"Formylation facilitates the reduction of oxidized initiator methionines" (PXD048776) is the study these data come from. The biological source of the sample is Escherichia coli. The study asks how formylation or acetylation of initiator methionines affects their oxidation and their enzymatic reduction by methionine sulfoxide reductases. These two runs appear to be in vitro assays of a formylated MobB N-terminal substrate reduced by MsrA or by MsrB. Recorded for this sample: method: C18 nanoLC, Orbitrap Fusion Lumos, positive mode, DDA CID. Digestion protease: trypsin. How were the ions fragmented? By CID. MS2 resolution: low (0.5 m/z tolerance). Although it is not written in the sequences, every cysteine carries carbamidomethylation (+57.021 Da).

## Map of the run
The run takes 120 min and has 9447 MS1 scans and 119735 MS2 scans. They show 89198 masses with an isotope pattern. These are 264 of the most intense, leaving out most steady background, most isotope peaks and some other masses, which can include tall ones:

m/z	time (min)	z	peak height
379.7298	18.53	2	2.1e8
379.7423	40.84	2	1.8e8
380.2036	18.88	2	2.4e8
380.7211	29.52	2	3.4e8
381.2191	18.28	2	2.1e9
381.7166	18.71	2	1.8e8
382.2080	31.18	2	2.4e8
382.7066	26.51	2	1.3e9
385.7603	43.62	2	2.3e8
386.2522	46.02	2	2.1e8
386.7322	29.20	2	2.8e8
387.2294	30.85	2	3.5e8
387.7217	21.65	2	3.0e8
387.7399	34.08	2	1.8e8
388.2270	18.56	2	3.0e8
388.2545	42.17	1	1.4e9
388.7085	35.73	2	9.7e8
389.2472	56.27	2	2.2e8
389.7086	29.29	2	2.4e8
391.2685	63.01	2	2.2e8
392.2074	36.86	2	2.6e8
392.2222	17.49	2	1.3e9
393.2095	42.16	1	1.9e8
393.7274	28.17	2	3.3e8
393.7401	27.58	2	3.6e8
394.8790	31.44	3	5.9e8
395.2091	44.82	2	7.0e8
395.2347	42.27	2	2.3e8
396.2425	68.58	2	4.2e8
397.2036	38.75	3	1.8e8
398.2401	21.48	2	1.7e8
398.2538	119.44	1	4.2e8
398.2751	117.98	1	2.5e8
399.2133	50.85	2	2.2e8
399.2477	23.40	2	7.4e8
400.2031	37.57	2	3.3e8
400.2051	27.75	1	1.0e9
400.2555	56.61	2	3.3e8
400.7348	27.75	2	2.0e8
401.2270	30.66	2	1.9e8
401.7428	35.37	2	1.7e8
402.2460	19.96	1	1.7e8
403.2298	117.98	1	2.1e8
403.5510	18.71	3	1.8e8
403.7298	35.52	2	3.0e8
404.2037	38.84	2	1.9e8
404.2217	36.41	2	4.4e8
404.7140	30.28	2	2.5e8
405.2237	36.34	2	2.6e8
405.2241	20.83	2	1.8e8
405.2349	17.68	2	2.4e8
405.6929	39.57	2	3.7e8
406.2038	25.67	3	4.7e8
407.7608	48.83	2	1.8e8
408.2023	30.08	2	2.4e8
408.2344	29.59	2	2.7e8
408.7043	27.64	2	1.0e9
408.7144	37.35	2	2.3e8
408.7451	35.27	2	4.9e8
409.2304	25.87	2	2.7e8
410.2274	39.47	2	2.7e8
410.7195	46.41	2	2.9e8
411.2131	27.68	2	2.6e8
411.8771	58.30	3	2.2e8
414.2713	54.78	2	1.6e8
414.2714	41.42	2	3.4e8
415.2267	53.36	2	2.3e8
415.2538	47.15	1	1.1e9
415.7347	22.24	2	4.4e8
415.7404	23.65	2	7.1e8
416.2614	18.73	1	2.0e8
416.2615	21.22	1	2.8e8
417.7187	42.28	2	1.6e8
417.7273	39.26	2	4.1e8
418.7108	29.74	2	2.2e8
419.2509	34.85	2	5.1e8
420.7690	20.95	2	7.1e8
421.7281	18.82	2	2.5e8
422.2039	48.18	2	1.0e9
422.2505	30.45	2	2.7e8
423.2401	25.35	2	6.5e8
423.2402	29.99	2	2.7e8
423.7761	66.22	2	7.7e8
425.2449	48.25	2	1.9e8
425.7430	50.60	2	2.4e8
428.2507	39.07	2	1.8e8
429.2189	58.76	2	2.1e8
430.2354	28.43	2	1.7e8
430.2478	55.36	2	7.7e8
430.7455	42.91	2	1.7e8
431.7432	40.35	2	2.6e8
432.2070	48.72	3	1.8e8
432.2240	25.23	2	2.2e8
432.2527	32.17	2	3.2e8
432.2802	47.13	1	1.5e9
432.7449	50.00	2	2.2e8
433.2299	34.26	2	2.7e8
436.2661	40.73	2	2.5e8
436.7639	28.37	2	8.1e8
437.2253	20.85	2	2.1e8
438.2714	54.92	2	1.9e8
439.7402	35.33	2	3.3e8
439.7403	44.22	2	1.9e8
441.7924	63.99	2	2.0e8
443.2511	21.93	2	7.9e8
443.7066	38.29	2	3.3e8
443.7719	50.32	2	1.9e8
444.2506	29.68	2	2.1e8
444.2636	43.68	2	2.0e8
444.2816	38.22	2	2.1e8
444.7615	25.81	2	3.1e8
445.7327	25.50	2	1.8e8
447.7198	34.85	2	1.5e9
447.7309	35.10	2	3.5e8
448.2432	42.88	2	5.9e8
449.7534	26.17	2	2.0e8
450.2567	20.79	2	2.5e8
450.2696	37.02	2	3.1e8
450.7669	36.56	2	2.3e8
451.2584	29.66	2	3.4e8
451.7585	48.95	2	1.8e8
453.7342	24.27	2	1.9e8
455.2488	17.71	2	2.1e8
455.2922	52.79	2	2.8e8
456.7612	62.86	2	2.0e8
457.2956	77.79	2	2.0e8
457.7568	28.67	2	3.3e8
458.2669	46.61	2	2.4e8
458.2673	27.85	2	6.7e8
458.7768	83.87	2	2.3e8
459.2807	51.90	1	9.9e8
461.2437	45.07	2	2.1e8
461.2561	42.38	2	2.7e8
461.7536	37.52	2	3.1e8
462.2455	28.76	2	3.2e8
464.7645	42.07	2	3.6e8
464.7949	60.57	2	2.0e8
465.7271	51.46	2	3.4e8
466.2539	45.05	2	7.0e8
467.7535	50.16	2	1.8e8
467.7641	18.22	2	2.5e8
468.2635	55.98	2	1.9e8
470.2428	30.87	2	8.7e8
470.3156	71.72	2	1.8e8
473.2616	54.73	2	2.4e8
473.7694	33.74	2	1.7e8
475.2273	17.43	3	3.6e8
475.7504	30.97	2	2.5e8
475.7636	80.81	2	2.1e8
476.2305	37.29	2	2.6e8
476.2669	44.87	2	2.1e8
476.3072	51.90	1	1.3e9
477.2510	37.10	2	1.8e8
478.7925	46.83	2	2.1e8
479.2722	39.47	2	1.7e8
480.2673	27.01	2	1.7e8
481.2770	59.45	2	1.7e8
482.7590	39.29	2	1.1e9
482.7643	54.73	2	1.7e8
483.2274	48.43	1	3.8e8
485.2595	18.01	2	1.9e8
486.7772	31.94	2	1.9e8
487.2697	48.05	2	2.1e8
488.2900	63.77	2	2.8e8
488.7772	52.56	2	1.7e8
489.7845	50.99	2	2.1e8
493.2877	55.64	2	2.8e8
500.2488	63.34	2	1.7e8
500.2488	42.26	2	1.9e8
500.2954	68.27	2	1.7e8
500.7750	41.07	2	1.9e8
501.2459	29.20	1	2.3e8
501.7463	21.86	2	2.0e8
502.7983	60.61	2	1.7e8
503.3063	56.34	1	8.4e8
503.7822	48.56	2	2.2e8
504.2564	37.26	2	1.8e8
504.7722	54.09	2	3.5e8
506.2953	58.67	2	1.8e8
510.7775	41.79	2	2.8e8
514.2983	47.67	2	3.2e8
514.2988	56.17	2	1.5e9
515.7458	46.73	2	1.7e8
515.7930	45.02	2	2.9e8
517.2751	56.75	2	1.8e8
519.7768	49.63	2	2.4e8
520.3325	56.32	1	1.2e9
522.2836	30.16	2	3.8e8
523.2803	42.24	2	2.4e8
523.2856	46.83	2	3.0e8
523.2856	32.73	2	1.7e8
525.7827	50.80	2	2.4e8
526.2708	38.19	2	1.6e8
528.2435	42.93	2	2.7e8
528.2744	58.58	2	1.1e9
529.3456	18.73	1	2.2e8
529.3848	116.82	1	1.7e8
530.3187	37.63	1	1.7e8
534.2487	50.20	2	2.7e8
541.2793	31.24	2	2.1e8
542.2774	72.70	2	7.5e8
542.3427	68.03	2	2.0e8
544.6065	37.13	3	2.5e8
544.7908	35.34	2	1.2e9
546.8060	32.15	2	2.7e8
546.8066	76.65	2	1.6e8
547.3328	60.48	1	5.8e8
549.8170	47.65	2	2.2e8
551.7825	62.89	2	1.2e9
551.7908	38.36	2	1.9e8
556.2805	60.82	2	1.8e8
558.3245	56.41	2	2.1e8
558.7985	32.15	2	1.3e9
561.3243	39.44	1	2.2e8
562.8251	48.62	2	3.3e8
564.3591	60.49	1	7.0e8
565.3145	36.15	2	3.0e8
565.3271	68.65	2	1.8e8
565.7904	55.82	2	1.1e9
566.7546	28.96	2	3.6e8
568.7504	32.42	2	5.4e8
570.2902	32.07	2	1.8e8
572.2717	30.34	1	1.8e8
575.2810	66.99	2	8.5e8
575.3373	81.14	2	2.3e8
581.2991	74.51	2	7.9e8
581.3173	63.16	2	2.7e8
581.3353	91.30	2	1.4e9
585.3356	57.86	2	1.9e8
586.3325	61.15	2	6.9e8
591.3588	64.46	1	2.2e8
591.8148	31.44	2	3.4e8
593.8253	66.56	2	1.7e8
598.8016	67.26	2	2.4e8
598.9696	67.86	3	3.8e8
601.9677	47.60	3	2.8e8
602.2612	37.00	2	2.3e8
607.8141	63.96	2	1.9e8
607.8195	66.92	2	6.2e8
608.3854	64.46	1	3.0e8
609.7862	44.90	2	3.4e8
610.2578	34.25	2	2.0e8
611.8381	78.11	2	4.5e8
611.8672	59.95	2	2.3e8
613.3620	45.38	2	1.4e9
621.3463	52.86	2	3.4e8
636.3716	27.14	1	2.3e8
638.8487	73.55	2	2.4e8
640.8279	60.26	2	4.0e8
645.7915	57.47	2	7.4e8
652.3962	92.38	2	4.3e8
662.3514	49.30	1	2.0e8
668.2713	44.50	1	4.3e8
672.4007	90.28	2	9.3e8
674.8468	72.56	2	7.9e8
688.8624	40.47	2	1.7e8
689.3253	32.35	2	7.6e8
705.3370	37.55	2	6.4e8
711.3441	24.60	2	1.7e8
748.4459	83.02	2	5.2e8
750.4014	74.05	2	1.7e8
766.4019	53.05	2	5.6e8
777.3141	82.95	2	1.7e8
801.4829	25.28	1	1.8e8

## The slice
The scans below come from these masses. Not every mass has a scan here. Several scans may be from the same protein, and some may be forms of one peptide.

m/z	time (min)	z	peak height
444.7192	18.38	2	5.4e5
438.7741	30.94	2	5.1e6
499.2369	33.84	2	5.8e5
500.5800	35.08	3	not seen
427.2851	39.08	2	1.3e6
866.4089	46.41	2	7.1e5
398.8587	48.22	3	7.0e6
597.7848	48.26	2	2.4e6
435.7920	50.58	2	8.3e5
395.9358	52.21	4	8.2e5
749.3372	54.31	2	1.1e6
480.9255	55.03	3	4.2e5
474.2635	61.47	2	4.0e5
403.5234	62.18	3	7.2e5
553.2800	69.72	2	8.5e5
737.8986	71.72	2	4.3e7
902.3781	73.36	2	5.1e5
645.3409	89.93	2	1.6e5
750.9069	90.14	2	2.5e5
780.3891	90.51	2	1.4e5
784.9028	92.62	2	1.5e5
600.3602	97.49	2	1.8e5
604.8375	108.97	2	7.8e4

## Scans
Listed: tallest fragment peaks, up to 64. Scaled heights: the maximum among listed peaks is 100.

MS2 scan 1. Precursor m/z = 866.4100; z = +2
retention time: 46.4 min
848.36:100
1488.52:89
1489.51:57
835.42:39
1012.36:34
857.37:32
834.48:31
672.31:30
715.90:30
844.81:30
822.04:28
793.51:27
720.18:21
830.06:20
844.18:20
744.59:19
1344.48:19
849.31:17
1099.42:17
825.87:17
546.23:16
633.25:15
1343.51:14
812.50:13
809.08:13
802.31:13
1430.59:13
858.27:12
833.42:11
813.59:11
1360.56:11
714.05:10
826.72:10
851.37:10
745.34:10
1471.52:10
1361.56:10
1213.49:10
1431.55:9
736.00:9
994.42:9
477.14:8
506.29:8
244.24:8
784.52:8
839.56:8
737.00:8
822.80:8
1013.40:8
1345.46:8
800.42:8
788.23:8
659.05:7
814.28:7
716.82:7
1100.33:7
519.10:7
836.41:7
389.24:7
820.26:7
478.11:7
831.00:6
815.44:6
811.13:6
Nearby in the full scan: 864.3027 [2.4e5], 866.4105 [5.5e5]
Interpretation: AGLGYVHNSLSNM(ox)QPQ
ID confidence: very strong
Source protein: Outer membrane protein assembly factor BamA (bamA, P0A942)
Peak assignments: 244.24 is y2, 519.10 is y4, 633.25 is y5, 720.18 is y6, 793.51 is b15^2+ or y14-H2O^2+, 802.31 is y14^2+, 812.50 is b8, 833.42 is y7, 857.37 is precursor-H2O^2+, 994.42 is b10-H2O, 1012.36 is b10, 1013.40 is b10 isotope, 1099.42 is b11, 1100.33 is b11 isotope, 1213.49 is b12, 1343.51 is b13-NH3, 1360.56 is b13, 1361.56 is b13 isotope, 1471.52 is b14-NH3, 1488.52 is b14, 1489.51 is b14 isotope

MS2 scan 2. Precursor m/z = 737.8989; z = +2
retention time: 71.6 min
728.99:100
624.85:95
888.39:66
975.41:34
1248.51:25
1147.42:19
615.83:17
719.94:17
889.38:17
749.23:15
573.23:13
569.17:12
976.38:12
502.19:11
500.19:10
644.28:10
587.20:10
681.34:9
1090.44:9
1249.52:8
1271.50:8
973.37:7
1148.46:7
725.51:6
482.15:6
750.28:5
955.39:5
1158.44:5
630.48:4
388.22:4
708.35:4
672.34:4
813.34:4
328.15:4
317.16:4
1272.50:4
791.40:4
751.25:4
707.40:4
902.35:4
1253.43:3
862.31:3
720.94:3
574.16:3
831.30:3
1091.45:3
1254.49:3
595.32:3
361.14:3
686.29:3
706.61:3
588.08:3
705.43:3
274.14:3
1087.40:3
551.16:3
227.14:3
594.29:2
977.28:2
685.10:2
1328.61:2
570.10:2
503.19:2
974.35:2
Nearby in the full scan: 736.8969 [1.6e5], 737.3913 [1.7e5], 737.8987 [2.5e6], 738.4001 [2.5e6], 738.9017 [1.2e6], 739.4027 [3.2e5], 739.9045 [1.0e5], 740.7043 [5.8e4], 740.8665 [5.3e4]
Interpretation: LLTGDSPFAANALGK
ID confidence: very strong
Source protein: Protein/nucleic acid deglycase 1 (hchA, P31658)
Peak assignments: 227.14 is b2, 317.16 is y3, 328.15 is b3, 388.22 is y4, 482.15 is b5-H2O, 500.19 is b5, 502.19 is y5, 503.19 is y5 isotope, 569.17 is b6-H2O, 570.10 is b6-H2O isotope, 573.23 is y6, 587.20 is b6, 588.08 is b6 isotope, 615.83 is y13-H2O^2+, 624.85 is y13^2+, 644.28 is y7, 681.34 is y14^2+, 728.99 is precursor-H2O^2+, 791.40 is y8, 813.34 is b8-H2O, 831.30 is b8, 888.39 is y9, 889.38 is y9 isotope, 902.35 is b9, 955.39 is b10-H2O, 973.37 is b10, 974.35 is b10 isotope, 975.41 is y10, 976.38 is y10 isotope, 1087.40 is b11, 1090.44 is y11, 1091.45 is y11 isotope, 1147.42 is y12, 1148.46 is y12 isotope, 1158.44 is b12, 1248.51 is y13, 1249.52 is y13 isotope, 1271.50 is b13, 1272.50 is b13 isotope, 1328.61 is b14

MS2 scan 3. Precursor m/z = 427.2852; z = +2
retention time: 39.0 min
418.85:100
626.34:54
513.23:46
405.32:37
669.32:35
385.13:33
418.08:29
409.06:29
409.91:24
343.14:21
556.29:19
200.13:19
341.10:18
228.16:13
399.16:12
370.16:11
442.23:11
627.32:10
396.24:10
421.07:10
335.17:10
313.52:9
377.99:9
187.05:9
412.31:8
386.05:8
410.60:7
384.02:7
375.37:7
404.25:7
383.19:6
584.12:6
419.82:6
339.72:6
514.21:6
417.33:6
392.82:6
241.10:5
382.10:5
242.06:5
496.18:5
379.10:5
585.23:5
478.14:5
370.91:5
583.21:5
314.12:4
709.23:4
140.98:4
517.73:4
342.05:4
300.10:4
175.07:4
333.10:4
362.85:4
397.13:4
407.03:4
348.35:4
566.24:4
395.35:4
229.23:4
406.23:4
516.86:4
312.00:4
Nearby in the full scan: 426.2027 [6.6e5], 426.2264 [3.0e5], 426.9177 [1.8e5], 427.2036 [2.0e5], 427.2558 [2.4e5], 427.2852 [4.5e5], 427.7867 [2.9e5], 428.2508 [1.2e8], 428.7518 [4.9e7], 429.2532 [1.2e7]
Interpretation: NLLKPLR
ID confidence: very strong
Source protein: DNA-binding transcriptional repressor YiaJ (yiaJ, P37671)
Peak assignments: 175.07 is y1, 200.13 is a2, 228.16 is b2, 313.52 is y5^2+, 341.10 is b3, 370.16 is y6^2+, 385.13 is y3, 386.05 is y3 isotope, 418.08 is precursor-H2O^2+, 513.23 is y4, 514.21 is y4 isotope, 566.24 is b5, 626.34 is y5, 627.32 is y5 isotope

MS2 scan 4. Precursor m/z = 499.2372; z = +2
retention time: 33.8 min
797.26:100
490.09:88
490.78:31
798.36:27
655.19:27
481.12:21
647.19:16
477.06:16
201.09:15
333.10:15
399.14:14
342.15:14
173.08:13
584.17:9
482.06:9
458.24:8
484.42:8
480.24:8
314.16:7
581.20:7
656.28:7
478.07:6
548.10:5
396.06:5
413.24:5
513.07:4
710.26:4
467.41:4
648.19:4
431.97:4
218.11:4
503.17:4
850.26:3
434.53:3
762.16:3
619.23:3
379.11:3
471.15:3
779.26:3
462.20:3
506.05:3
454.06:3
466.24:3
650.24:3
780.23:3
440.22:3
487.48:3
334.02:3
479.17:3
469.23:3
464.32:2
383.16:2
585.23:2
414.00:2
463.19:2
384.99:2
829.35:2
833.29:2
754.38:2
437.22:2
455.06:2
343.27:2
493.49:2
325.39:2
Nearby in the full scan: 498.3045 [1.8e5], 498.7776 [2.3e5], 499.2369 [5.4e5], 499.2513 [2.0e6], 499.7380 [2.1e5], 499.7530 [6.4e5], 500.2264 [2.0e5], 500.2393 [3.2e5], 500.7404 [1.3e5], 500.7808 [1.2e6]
Interpretation: EAFM(ox)AVDAK
ID confidence: very strong
Source protein: Purine nucleoside phosphorylase YfiH (yfiH, P33644)
Peak assignments: 173.08 is a2, 201.09 is b2, 218.11 is y2, 333.10 is y3, 399.14 is y7^2+, 477.06 is b4-H2O, 478.07 is b4-H2O isotope, 490.09 is precursor-H2O^2+, 503.17 is y5, 548.10 is b5-H2O, 647.19 is b6-H2O, 648.19 is b6-H2O isotope, 650.24 is y6, 762.16 is b7-H2O, 779.26 is y7-H2O, 797.26 is y7, 798.36 is y7 isotope, 833.29 is b8-H2O, 850.26 is y8-H2O

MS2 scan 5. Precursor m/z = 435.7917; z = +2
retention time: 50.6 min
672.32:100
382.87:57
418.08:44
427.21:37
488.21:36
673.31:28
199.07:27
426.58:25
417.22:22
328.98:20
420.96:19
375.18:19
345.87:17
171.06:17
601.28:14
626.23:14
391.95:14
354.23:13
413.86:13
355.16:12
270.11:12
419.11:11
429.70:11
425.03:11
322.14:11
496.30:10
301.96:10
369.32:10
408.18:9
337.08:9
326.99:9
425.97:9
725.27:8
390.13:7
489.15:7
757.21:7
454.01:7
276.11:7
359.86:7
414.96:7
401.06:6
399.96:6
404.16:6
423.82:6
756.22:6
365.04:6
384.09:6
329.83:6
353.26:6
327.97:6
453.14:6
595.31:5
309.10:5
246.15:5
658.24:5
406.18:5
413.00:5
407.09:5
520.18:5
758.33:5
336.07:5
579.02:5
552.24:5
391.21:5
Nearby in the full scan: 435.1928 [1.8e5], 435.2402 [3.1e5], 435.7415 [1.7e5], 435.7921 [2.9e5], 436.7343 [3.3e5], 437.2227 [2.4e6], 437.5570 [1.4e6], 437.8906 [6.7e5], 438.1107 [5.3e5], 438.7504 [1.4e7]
Interpretation: VVAIIVTR
ID confidence: very strong
Source protein: HTH-type transcriptional regulator TreR (treR, P36673)
Peak assignments: 171.06 is a2, 199.07 is b2, 270.11 is b3, 276.11 is y2, 375.18 is y3, 426.58 is precursor-H2O^2+, 488.21 is y4, 489.15 is y4 isotope, 496.30 is b5, 595.31 is b6, 601.28 is y5, 672.32 is y6, 673.31 is y6 isotope

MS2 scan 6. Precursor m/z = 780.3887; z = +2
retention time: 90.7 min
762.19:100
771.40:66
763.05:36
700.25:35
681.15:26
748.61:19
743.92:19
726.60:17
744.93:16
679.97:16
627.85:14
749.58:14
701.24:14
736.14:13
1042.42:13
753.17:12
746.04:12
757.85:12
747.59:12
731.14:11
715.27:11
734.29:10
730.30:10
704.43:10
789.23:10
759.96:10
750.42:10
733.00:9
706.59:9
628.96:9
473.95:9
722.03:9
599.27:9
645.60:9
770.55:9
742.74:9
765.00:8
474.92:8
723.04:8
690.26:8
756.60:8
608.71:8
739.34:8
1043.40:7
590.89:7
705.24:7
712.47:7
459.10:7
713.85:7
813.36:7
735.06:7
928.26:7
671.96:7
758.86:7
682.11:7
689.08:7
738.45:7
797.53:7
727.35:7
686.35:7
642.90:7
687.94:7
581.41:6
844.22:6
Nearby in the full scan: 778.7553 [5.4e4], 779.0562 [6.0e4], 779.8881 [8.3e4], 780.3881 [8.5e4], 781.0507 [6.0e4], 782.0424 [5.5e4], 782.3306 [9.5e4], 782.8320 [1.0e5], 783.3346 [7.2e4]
Interpretation: QAM(ox)GLNDLPEWLR at M+1
ID confidence: moderate
Source protein: 2-octaprenylphenol hydroxylase (ubiI, P25535), if the peptide is right
Peak assignments: 700.25 is y5, 701.24 is y5 isotope, 813.36 is y6, 1042.42 is y8, 1043.40 is y8 isotope

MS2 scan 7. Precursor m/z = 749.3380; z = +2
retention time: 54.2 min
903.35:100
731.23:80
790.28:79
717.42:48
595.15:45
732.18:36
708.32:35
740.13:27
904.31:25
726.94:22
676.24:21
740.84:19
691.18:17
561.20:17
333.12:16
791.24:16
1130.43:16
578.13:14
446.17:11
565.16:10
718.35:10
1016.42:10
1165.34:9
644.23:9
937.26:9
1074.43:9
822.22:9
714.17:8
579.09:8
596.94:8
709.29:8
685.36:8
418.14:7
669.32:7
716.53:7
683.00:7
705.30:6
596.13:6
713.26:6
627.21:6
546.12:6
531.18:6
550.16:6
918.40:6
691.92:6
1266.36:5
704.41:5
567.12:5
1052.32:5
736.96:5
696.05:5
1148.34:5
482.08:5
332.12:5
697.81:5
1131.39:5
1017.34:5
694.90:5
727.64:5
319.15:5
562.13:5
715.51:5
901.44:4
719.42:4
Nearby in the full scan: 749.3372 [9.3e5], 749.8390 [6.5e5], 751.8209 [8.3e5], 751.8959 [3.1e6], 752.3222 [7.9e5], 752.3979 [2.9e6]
Interpretation: M(ox)GM(diox)NIINDDITGR
ID confidence: strong
Source protein: Protein/nucleic acid deglycase 1 (hchA, P31658)
Peak assignments: 333.12 is y3, 446.17 is y4, 482.08 is b4, 561.20 is y5, 562.13 is y5 isotope, 567.12 is a5, 578.13 is b5-NH3, 595.15 is b5, 596.13 is b5 isotope, 676.24 is y6, 691.18 is b6-NH3, 708.32 is b6, 709.29 is b6 isotope, 740.13 is precursor-H2O^2+, 790.28 is y7, 791.24 is y7 isotope, 822.22 is b7, 903.35 is y8, 904.31 is y8 isotope, 937.26 is b8, 1016.42 is y9, 1017.34 is y9 isotope, 1052.32 is b9, 1130.43 is y10, 1131.39 is y10 isotope, 1148.34 is b10-NH3, 1165.34 is b10, 1266.36 is b11

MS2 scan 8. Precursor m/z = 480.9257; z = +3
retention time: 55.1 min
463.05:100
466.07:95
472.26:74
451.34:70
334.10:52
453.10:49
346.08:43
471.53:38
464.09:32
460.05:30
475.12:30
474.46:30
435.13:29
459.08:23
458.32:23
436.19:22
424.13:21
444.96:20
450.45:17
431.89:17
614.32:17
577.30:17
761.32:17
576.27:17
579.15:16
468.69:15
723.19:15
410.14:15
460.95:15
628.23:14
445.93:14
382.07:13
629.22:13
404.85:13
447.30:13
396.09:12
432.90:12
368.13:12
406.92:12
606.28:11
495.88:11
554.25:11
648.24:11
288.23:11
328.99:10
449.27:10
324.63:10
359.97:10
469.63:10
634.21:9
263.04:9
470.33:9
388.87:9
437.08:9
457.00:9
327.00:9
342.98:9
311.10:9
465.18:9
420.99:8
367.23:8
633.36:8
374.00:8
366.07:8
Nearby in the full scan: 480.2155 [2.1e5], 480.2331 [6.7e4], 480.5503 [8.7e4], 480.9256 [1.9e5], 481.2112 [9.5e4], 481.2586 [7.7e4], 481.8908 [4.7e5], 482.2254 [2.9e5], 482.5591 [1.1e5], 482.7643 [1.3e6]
Interpretation: HVLIIGGGDGAM(diox)LR
ID confidence: strong
Source protein: Polyamine aminopropyltransferase (speE, P66834)
Peak assignments: 288.23 is y2, 346.08 is b7^2+, 366.07 is b8-NH3^2+, 404.85 is y8^2+, 431.89 is b9^2+, 451.34 is y3 or b10-H2O^2+, 460.05 is b10^2+, 463.05 is b4, 464.09 is b4 isotope, 475.12 is precursor-H2O^3+, 495.88 is b11^2+, 576.27 is b5, 577.30 is b12^2+, 579.15 is y5, 633.36 is b6

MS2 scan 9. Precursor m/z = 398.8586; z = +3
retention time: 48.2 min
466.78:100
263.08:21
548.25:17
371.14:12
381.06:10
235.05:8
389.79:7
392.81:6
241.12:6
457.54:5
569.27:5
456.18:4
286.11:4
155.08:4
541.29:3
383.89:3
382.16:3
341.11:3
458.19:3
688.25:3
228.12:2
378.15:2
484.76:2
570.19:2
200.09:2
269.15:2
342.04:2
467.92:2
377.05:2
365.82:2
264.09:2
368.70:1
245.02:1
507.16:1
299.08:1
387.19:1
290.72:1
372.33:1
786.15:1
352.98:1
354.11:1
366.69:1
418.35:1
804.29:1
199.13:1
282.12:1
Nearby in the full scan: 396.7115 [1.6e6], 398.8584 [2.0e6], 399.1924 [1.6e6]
Interpretation: VM(diox)PFFEQHK
ID confidence: strong
Source protein: Protein/nucleic acid deglycase 1 (hchA, P31658)
Peak assignments: 235.05 is a2, 263.08 is b2, 456.18 is b7^2+, 466.78 is y7^2+, 541.29 is y4, 548.25 is y8^2+, 688.25 is y5

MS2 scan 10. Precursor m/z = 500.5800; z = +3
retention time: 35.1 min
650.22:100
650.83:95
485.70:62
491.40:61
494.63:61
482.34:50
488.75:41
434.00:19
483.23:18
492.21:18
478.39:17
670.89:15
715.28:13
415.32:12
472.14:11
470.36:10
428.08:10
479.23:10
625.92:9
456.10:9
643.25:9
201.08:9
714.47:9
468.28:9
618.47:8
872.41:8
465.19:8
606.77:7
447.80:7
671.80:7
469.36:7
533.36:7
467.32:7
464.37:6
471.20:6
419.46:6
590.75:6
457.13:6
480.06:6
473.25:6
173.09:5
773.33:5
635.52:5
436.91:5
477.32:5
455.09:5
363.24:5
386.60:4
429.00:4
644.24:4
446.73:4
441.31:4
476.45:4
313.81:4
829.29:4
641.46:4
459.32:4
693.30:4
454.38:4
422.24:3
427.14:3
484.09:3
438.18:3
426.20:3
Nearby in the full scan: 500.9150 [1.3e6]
Interpretation: AESM(ox)NLLVAEHNR
ID confidence: very strong
Source protein: O-antigen ligase (waaL, P27243)
Peak assignments: 173.09 is a2, 201.08 is b2, 363.24 is y6^2+, 426.20 is y3, 434.00 is y11^3+, 476.45 is y8^2+, 494.63 is precursor-H2O^3+, 533.36 is y9^2+, 650.22 is y11^2+, 715.28 is y12^2+

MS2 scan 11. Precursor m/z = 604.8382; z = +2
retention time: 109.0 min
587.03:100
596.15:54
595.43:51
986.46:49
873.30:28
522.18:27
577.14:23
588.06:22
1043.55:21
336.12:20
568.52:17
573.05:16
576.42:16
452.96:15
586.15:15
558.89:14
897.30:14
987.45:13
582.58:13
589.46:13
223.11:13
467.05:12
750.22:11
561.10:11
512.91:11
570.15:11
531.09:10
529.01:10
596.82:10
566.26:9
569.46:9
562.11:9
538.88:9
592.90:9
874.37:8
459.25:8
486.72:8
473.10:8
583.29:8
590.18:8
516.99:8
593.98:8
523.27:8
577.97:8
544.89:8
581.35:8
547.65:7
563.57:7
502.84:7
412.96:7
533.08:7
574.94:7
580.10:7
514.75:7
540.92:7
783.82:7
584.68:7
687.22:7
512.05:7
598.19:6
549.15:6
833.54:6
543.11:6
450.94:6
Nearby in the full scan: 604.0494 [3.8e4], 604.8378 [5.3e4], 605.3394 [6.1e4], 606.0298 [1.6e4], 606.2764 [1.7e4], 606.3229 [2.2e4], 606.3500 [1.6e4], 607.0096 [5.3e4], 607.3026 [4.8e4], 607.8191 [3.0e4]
Interpretation: IVVFNNSVLGF
ID confidence: very strong
Source protein: Pyruvate dehydrogenase [ubiquinone] (poxB, P07003)
Peak assignments: 223.11 is y2, 336.12 is y3, 459.25 is b4, 522.18 is y5, 523.27 is y5 isotope, 573.05 is b5, 596.15 is precursor-H2O^2+, 687.22 is b6, 750.22 is y7, 873.30 is b8, 874.37 is b8 isotope, 897.30 is y8, 986.46 is b9, 987.45 is b9 isotope, 1043.55 is b10

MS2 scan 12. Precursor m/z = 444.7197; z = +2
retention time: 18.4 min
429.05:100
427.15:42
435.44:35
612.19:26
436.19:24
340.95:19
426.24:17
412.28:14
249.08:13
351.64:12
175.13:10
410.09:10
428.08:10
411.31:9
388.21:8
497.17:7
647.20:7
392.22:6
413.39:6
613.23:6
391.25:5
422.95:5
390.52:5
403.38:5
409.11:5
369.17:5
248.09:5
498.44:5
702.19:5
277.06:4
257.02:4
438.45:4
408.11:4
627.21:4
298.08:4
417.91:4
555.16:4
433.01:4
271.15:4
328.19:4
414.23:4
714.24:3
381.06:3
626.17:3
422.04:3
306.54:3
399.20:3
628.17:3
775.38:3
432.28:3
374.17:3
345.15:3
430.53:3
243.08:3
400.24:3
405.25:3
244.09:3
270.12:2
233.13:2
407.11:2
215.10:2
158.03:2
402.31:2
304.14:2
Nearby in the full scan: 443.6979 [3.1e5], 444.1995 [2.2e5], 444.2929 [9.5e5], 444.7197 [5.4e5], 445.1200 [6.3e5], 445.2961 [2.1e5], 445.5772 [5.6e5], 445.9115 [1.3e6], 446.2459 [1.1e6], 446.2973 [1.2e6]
Interpretation: LYDQGHR
ID confidence: strong
Source protein: HTH-type transcriptional regulator TreR (treR, P36673)
Peak assignments: 158.03 is y1-NH3, 175.13 is y1, 249.08 is a2, 277.06 is b2, 369.17 is y3, 374.17 is b3-H2O, 388.21 is y6^2+, 392.22 is b3, 435.44 is precursor-H2O^2+, 497.17 is y4, 612.19 is y5, 613.23 is y5 isotope, 714.24 is b6, 775.38 is y6

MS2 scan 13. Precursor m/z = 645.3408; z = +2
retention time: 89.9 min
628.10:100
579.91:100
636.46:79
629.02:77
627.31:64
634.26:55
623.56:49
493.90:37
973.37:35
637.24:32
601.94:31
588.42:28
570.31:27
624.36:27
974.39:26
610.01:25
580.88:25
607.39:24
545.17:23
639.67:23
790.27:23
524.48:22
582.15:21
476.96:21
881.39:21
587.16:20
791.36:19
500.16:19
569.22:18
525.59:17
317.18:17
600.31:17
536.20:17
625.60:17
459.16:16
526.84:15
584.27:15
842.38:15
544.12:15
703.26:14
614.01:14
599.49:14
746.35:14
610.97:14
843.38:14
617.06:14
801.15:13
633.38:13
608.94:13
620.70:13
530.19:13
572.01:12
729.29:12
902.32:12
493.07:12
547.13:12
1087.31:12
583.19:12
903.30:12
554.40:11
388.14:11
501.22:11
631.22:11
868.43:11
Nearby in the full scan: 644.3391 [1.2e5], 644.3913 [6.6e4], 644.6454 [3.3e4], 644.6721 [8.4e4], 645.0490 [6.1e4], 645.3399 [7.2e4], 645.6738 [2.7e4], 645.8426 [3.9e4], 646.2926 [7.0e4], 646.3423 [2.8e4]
Relative to scan 2, this peptide measures about 185.12 Da lighter. The peaks in common include that scan's b5, b6, b9 and b10. Moved by the same mass: scan 2's y5 to 317.18 (y3 here), y6 to 388.14 (y4 here), y7 to 459.16 (y5 here), y9 to 703.26 (y7 here), y10 to 790.27 (y8 here).
Interpretation: LLTGDSPFAANAL
ID confidence: moderate
Source protein: Protein/nucleic acid deglycase 1 (hchA, P31658), if the peptide is right
Peak assignments: 317.18 is y3, 388.14 is y4, 459.16 is y5, 500.16 is b5, 569.22 is b6-H2O, 587.16 is b6, 636.46 is precursor-H2O^2+, 703.26 is y7, 790.27 is y8, 902.32 is b9, 973.37 is b10, 974.39 is b10 isotope

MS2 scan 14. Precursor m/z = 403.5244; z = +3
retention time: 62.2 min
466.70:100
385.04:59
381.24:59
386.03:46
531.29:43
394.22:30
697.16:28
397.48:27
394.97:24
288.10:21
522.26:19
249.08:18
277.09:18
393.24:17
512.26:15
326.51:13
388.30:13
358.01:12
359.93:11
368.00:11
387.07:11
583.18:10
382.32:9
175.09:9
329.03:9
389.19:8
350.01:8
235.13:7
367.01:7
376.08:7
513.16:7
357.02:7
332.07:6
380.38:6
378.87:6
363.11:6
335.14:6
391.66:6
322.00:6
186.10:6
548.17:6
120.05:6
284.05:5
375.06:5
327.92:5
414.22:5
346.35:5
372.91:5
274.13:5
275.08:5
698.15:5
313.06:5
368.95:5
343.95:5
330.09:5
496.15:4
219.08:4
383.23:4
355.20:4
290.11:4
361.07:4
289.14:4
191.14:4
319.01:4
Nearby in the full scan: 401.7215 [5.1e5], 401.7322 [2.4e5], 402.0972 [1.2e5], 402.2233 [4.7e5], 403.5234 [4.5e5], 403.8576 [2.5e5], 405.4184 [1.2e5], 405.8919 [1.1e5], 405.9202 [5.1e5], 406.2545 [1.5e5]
Interpretation: FEYWAMPHK
ID confidence: very strong
Source protein: Protein/nucleic acid deglycase 1 (hchA, P31658)
Peak assignments: 249.08 is a2, 277.09 is b2, 284.05 is y2, 381.24 is y3, 382.32 is y3 isotope, 385.04 is y6^2+, 397.48 is precursor-H2O^3+, 466.70 is y7^2+, 512.26 is y4, 513.16 is y4 isotope, 522.26 is y8-H2O^2+, 531.29 is y8^2+, 583.18 is y5, 697.16 is b5, 698.15 is b5 isotope

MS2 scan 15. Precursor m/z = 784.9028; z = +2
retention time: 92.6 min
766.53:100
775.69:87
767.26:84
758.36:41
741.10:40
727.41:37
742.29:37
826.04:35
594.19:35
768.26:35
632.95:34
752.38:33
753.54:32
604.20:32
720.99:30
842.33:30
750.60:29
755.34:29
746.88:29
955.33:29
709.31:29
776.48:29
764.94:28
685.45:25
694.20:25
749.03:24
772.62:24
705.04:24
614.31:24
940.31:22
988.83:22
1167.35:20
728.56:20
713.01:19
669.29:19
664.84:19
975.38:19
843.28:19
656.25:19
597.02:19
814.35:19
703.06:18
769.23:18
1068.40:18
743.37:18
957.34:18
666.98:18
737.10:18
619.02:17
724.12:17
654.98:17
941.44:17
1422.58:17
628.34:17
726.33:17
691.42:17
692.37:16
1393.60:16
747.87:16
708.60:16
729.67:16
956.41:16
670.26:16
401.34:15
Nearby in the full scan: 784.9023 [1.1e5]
Interpretation: DAVSQIITFGTM(ox)AAK
ID confidence: very strong
Source protein: DNA polymerase III subunit alpha (dnaE, Q8X8X5)
Peak assignments: 594.19 is y6, 614.31 is b6, 709.31 is b7-H2O, 727.41 is b7 or y14^2+, 741.10 is y7, 775.69 is precursor-H2O^2+, 842.33 is y8, 843.28 is y8 isotope, 955.33 is y9, 956.41 is y9 isotope, 957.34 is b9-H2O, 975.38 is b9, 1068.40 is y10, 1422.58 is b14

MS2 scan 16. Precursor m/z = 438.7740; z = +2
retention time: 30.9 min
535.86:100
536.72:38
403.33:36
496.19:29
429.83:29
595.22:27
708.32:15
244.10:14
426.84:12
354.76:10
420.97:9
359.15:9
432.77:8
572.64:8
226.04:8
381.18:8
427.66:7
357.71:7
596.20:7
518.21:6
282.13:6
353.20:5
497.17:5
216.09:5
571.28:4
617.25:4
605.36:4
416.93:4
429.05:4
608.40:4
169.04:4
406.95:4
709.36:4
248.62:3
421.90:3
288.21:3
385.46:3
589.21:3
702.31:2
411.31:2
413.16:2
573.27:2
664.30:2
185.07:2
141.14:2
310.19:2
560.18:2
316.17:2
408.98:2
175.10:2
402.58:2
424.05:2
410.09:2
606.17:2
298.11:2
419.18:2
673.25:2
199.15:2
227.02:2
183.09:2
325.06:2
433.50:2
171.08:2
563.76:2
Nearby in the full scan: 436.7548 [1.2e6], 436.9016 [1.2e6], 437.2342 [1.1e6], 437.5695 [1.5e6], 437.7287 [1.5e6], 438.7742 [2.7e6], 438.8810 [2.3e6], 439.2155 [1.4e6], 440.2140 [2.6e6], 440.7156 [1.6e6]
Interpretation: APIVHALR
ID confidence: very strong
Source protein: Pyruvate dehydrogenase [ubiquinone] (poxB, P07003)
Peak assignments: 169.04 is b2, 248.62 is y4^2+, 282.13 is b3, 288.21 is y2, 353.20 is a4, 354.76 is y6^2+, 359.15 is y3, 381.18 is b4, 403.33 is y7^2+, 429.83 is precursor-H2O^2+, 496.19 is y4, 497.17 is y4 isotope, 518.21 is b5, 571.28 is b6-H2O, 589.21 is b6, 595.22 is y5, 596.20 is y5 isotope, 702.31 is b7, 708.32 is y6, 709.36 is y6 isotope

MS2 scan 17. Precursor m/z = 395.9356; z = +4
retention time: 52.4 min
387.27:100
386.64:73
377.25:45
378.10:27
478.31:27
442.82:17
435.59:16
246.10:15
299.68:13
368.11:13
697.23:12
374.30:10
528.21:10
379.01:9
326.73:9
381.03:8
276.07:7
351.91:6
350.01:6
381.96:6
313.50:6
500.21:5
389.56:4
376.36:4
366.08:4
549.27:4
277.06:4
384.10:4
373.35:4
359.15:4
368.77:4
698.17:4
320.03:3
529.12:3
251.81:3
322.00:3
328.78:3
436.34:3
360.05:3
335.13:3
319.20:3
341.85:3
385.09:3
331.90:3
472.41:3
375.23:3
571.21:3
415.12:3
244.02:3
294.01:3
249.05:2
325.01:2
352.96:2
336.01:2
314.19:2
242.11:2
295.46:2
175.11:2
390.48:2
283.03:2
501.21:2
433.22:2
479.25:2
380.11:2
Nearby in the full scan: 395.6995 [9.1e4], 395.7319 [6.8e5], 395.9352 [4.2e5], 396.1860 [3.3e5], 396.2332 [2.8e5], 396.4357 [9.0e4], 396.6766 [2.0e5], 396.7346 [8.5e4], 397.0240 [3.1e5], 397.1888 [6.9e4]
Interpretation: FEYWAMPHKDEK
ID confidence: very strong
Source protein: Protein/nucleic acid deglycase 1 (hchA, P31658)
Peak assignments: 276.07 is y2, 374.30 is y3-NH3, 375.23 is y3-NH3 isotope, 377.25 is y6^2+, 435.59 is y10^3+, 442.82 is y7^2+, 478.31 is y8^2+, 697.23 is b5, 698.17 is b5 isotope

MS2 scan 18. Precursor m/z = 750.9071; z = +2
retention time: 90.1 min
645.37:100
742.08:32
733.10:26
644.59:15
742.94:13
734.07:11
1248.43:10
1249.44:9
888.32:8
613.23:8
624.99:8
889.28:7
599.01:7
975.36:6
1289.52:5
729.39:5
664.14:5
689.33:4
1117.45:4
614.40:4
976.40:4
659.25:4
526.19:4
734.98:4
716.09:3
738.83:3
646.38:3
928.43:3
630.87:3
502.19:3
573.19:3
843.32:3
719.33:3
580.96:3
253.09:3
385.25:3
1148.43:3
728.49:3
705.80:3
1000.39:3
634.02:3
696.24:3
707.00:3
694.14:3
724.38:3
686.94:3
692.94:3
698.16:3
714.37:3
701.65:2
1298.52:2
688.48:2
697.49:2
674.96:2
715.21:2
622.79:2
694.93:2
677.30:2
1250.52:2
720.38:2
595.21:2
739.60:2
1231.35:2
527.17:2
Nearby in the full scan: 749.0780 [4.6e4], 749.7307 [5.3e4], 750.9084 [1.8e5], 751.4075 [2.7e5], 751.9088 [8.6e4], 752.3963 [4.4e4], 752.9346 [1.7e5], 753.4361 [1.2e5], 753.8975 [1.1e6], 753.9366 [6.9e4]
Interpretation: (+26)-LLTGDSPFAANALGK
ID confidence: very weak
Source protein: Protein/nucleic acid deglycase 1 (hchA, P31658), if the peptide is right
Peak assignments: 253.09 is b2, 502.19 is y5, 526.19 is b5, 573.19 is y6, 595.21 is b6-H2O, 613.23 is b6, 614.40 is b6 isotope, 644.59 is y7, 742.08 is precursor-H2O^2+, 888.32 is y9, 928.43 is b9, 975.36 is y10, 976.40 is y10 isotope, 1248.43 is y13, 1249.44 is y13 isotope

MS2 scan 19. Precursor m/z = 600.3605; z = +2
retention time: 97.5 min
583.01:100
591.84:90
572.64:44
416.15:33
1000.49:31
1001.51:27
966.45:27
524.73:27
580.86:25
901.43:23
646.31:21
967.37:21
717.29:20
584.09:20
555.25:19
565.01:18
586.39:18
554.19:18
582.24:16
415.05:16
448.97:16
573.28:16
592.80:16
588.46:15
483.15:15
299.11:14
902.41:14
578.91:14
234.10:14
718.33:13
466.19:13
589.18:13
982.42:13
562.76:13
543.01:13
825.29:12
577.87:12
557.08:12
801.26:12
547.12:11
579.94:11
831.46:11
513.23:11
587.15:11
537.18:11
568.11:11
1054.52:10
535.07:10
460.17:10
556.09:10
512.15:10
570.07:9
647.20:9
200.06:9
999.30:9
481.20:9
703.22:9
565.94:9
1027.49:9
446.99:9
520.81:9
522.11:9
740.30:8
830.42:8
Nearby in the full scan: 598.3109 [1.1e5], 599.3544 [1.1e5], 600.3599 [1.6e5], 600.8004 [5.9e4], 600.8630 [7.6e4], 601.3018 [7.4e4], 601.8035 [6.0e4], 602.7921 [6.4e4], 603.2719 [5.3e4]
Interpretation: AQVALAWLLSK
ID confidence: very strong
Source protein: 1-deoxyxylulose-5-phosphate synthase YajO (yajO, P77735)
Peak assignments: 200.06 is b2, 234.10 is y2, 299.11 is b3, 416.15 is y7^2+, 460.17 is y4, 466.19 is b5-NH3, 483.15 is b5, 537.18 is b6-NH3, 554.19 is b6, 646.31 is y5, 647.20 is y5 isotope, 717.29 is y6, 740.30 is b7, 830.42 is y7, 901.43 is y8, 902.41 is y8 isotope, 966.45 is b9, 967.37 is b9 isotope, 1000.49 is y9

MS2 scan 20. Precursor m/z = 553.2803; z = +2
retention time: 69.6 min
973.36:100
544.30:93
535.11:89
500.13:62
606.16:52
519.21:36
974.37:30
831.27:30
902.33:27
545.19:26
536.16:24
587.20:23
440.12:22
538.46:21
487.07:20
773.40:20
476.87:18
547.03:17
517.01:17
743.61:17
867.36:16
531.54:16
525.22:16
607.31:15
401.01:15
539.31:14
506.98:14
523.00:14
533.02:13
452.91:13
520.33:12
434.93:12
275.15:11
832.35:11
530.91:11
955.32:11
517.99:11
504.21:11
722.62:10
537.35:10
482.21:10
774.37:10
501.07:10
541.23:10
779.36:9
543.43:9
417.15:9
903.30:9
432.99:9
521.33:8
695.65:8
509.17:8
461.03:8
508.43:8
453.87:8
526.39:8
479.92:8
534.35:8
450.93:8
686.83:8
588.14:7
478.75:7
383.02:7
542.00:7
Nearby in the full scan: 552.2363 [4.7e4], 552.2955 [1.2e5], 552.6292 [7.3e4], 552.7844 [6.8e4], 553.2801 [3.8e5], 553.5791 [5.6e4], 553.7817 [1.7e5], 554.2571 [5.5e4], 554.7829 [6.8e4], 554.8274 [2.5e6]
Against scan 2, this peptide measures about 369.24 Da lighter. Shared peaks include scan 2's b5, b6, b8, b9 and b10. Moved by the same mass: that scan's y7 to 275.15 (y3 here), y9 to 519.21 (y5 here), y10 to 606.16 (y6 here).
Interpretation: LLTGDSPFAAN
ID confidence: very strong
Source protein: Protein/nucleic acid deglycase 1 (hchA, P31658)
Peak assignments: 275.15 is y3, 482.21 is b5-H2O, 500.13 is b5, 501.07 is b5 isotope, 519.21 is y5, 520.33 is y5 isotope, 544.30 is precursor-H2O^2+, 587.20 is b6, 606.16 is y6, 607.31 is y6 isotope, 831.27 is b8, 832.35 is b8 isotope, 902.33 is b9, 903.30 is b9 isotope, 955.32 is b10-H2O, 973.36 is b10, 974.37 is b10 isotope

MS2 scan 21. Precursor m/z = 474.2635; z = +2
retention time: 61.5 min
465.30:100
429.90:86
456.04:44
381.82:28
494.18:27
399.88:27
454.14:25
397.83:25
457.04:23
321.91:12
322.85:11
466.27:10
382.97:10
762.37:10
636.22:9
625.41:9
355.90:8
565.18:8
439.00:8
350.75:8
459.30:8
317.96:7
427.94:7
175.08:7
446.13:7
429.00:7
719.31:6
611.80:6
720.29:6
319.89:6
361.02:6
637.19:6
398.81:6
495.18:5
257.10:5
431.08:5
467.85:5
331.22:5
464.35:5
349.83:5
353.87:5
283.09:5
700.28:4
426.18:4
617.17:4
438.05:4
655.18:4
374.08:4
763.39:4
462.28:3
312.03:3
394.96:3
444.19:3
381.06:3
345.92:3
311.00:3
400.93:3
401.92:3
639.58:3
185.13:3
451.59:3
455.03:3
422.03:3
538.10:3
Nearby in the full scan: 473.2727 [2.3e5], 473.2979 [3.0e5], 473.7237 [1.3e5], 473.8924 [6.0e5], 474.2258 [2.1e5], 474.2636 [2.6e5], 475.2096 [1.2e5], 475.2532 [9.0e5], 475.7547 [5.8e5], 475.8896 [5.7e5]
Interpretation: (pyro)-QTVAAYIAK
ID confidence: moderate
Source protein: Pyruvate dehydrogenase [ubiquinone] (poxB, P07003), if the peptide is right
Peak assignments: 312.03 is b3, 331.22 is y3, 454.14 is b5, 455.03 is b5 isotope, 465.30 is precursor-H2O^2+, 494.18 is y4, 495.18 is y4 isotope, 565.18 is y5, 617.17 is b6, 636.22 is y6

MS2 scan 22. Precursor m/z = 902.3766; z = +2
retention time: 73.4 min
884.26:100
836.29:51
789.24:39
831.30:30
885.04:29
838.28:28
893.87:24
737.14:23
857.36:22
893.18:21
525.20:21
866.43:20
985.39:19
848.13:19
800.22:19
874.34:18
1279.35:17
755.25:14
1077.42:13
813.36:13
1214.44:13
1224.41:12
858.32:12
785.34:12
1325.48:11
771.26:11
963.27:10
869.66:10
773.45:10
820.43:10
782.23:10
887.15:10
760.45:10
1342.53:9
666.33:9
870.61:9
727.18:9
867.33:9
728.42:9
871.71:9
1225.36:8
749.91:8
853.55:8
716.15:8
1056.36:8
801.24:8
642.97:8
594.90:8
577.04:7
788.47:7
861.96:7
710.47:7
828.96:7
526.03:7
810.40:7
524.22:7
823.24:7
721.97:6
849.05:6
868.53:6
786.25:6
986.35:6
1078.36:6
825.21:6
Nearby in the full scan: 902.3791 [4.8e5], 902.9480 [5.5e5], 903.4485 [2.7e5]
Interpretation: TDDFTFNYGW(diox)TYNK
ID confidence: strong
Source protein: Outer membrane protein assembly factor BamA (bamA, P0A942)
Peak assignments: 525.20 is y4, 526.03 is y4 isotope, 727.18 is b6, 782.23 is y6-H2O, 800.22 is y6, 801.24 is y6 isotope, 823.24 is b7-H2O, 893.18 is precursor-H2O^2+, 963.27 is y7, 1077.42 is y8, 1078.36 is y8 isotope, 1224.41 is y9, 1225.36 is y9 isotope, 1279.35 is b10, 1325.48 is y10

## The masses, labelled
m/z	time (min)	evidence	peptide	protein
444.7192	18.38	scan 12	LYDQGHR	treR
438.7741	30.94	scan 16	APIVHALR	poxB
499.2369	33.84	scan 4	EAFM(ox)AVDAK	yfiH
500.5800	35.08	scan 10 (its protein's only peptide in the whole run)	AESM(ox)NLLVAEHNR	waaL (rests on one peptide)
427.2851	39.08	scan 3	NLLKPLR	yiaJ
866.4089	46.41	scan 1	AGLGYVHNSLSNM(ox)QPQ	bamA
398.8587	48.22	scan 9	VM(diox)PFFEQHK	hchA
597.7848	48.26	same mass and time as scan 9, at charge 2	VM(diox)PFFEQHK	hchA
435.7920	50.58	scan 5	VVAIIVTR	treR
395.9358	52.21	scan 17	FEYWAMPHKDEK	hchA
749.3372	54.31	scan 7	M(ox)GM(diox)NIINDDITGR	hchA
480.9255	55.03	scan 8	HVLIIGGGDGAM(diox)LR	speE
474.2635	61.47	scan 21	(pyro)-QTVAAYIAK (uncertain)	poxB, if the peptide is right
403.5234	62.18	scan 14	FEYWAMPHK	hchA
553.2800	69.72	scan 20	LLTGDSPFAAN	hchA
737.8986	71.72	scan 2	LLTGDSPFAANALGK	hchA
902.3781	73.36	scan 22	TDDFTFNYGW(diox)TYNK	bamA
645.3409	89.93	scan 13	LLTGDSPFAANAL (uncertain)	hchA, if the peptide is right
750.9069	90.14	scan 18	(+26)-LLTGDSPFAANALGK (only a guess)	hchA, if the peptide is right
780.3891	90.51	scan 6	QAM(ox)GLNDLPEWLR at M+1 (uncertain)	ubiI, if the peptide is right
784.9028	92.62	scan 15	DAVSQIITFGTM(ox)AAK	dnaE
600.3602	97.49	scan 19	AQVALAWLLSK	yajO
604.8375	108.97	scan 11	IVVFNNSVLGF	poxB

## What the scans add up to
- Scans 1 and 22: 2 peptides of Outer membrane protein assembly factor BamA (bamA, P0A942). These scans cover residues 527-542 and 567-580 of its 810 residues.
- Scans 2, 7, 9, 14, 17 and 20: 6 peptides of Protein/nucleic acid deglycase 1 (hchA, P31658). These scans cover residues 104-124, 238-250 and 257-271 of its 283 residues. Scans 13 and 18 may belong here too.
- Scans 5 and 12: 2 peptides of HTH-type transcriptional regulator TreR (treR, P36673). These scans cover residues 64-71 and 170-176 of its 315 residues.
- Scans 11 and 16: 2 peptides of Pyruvate dehydrogenase [ubiquinone] (poxB, P07003). These scans cover residues 228-235 and 455-465 of its 572 residues. Scan 21 may belong here too.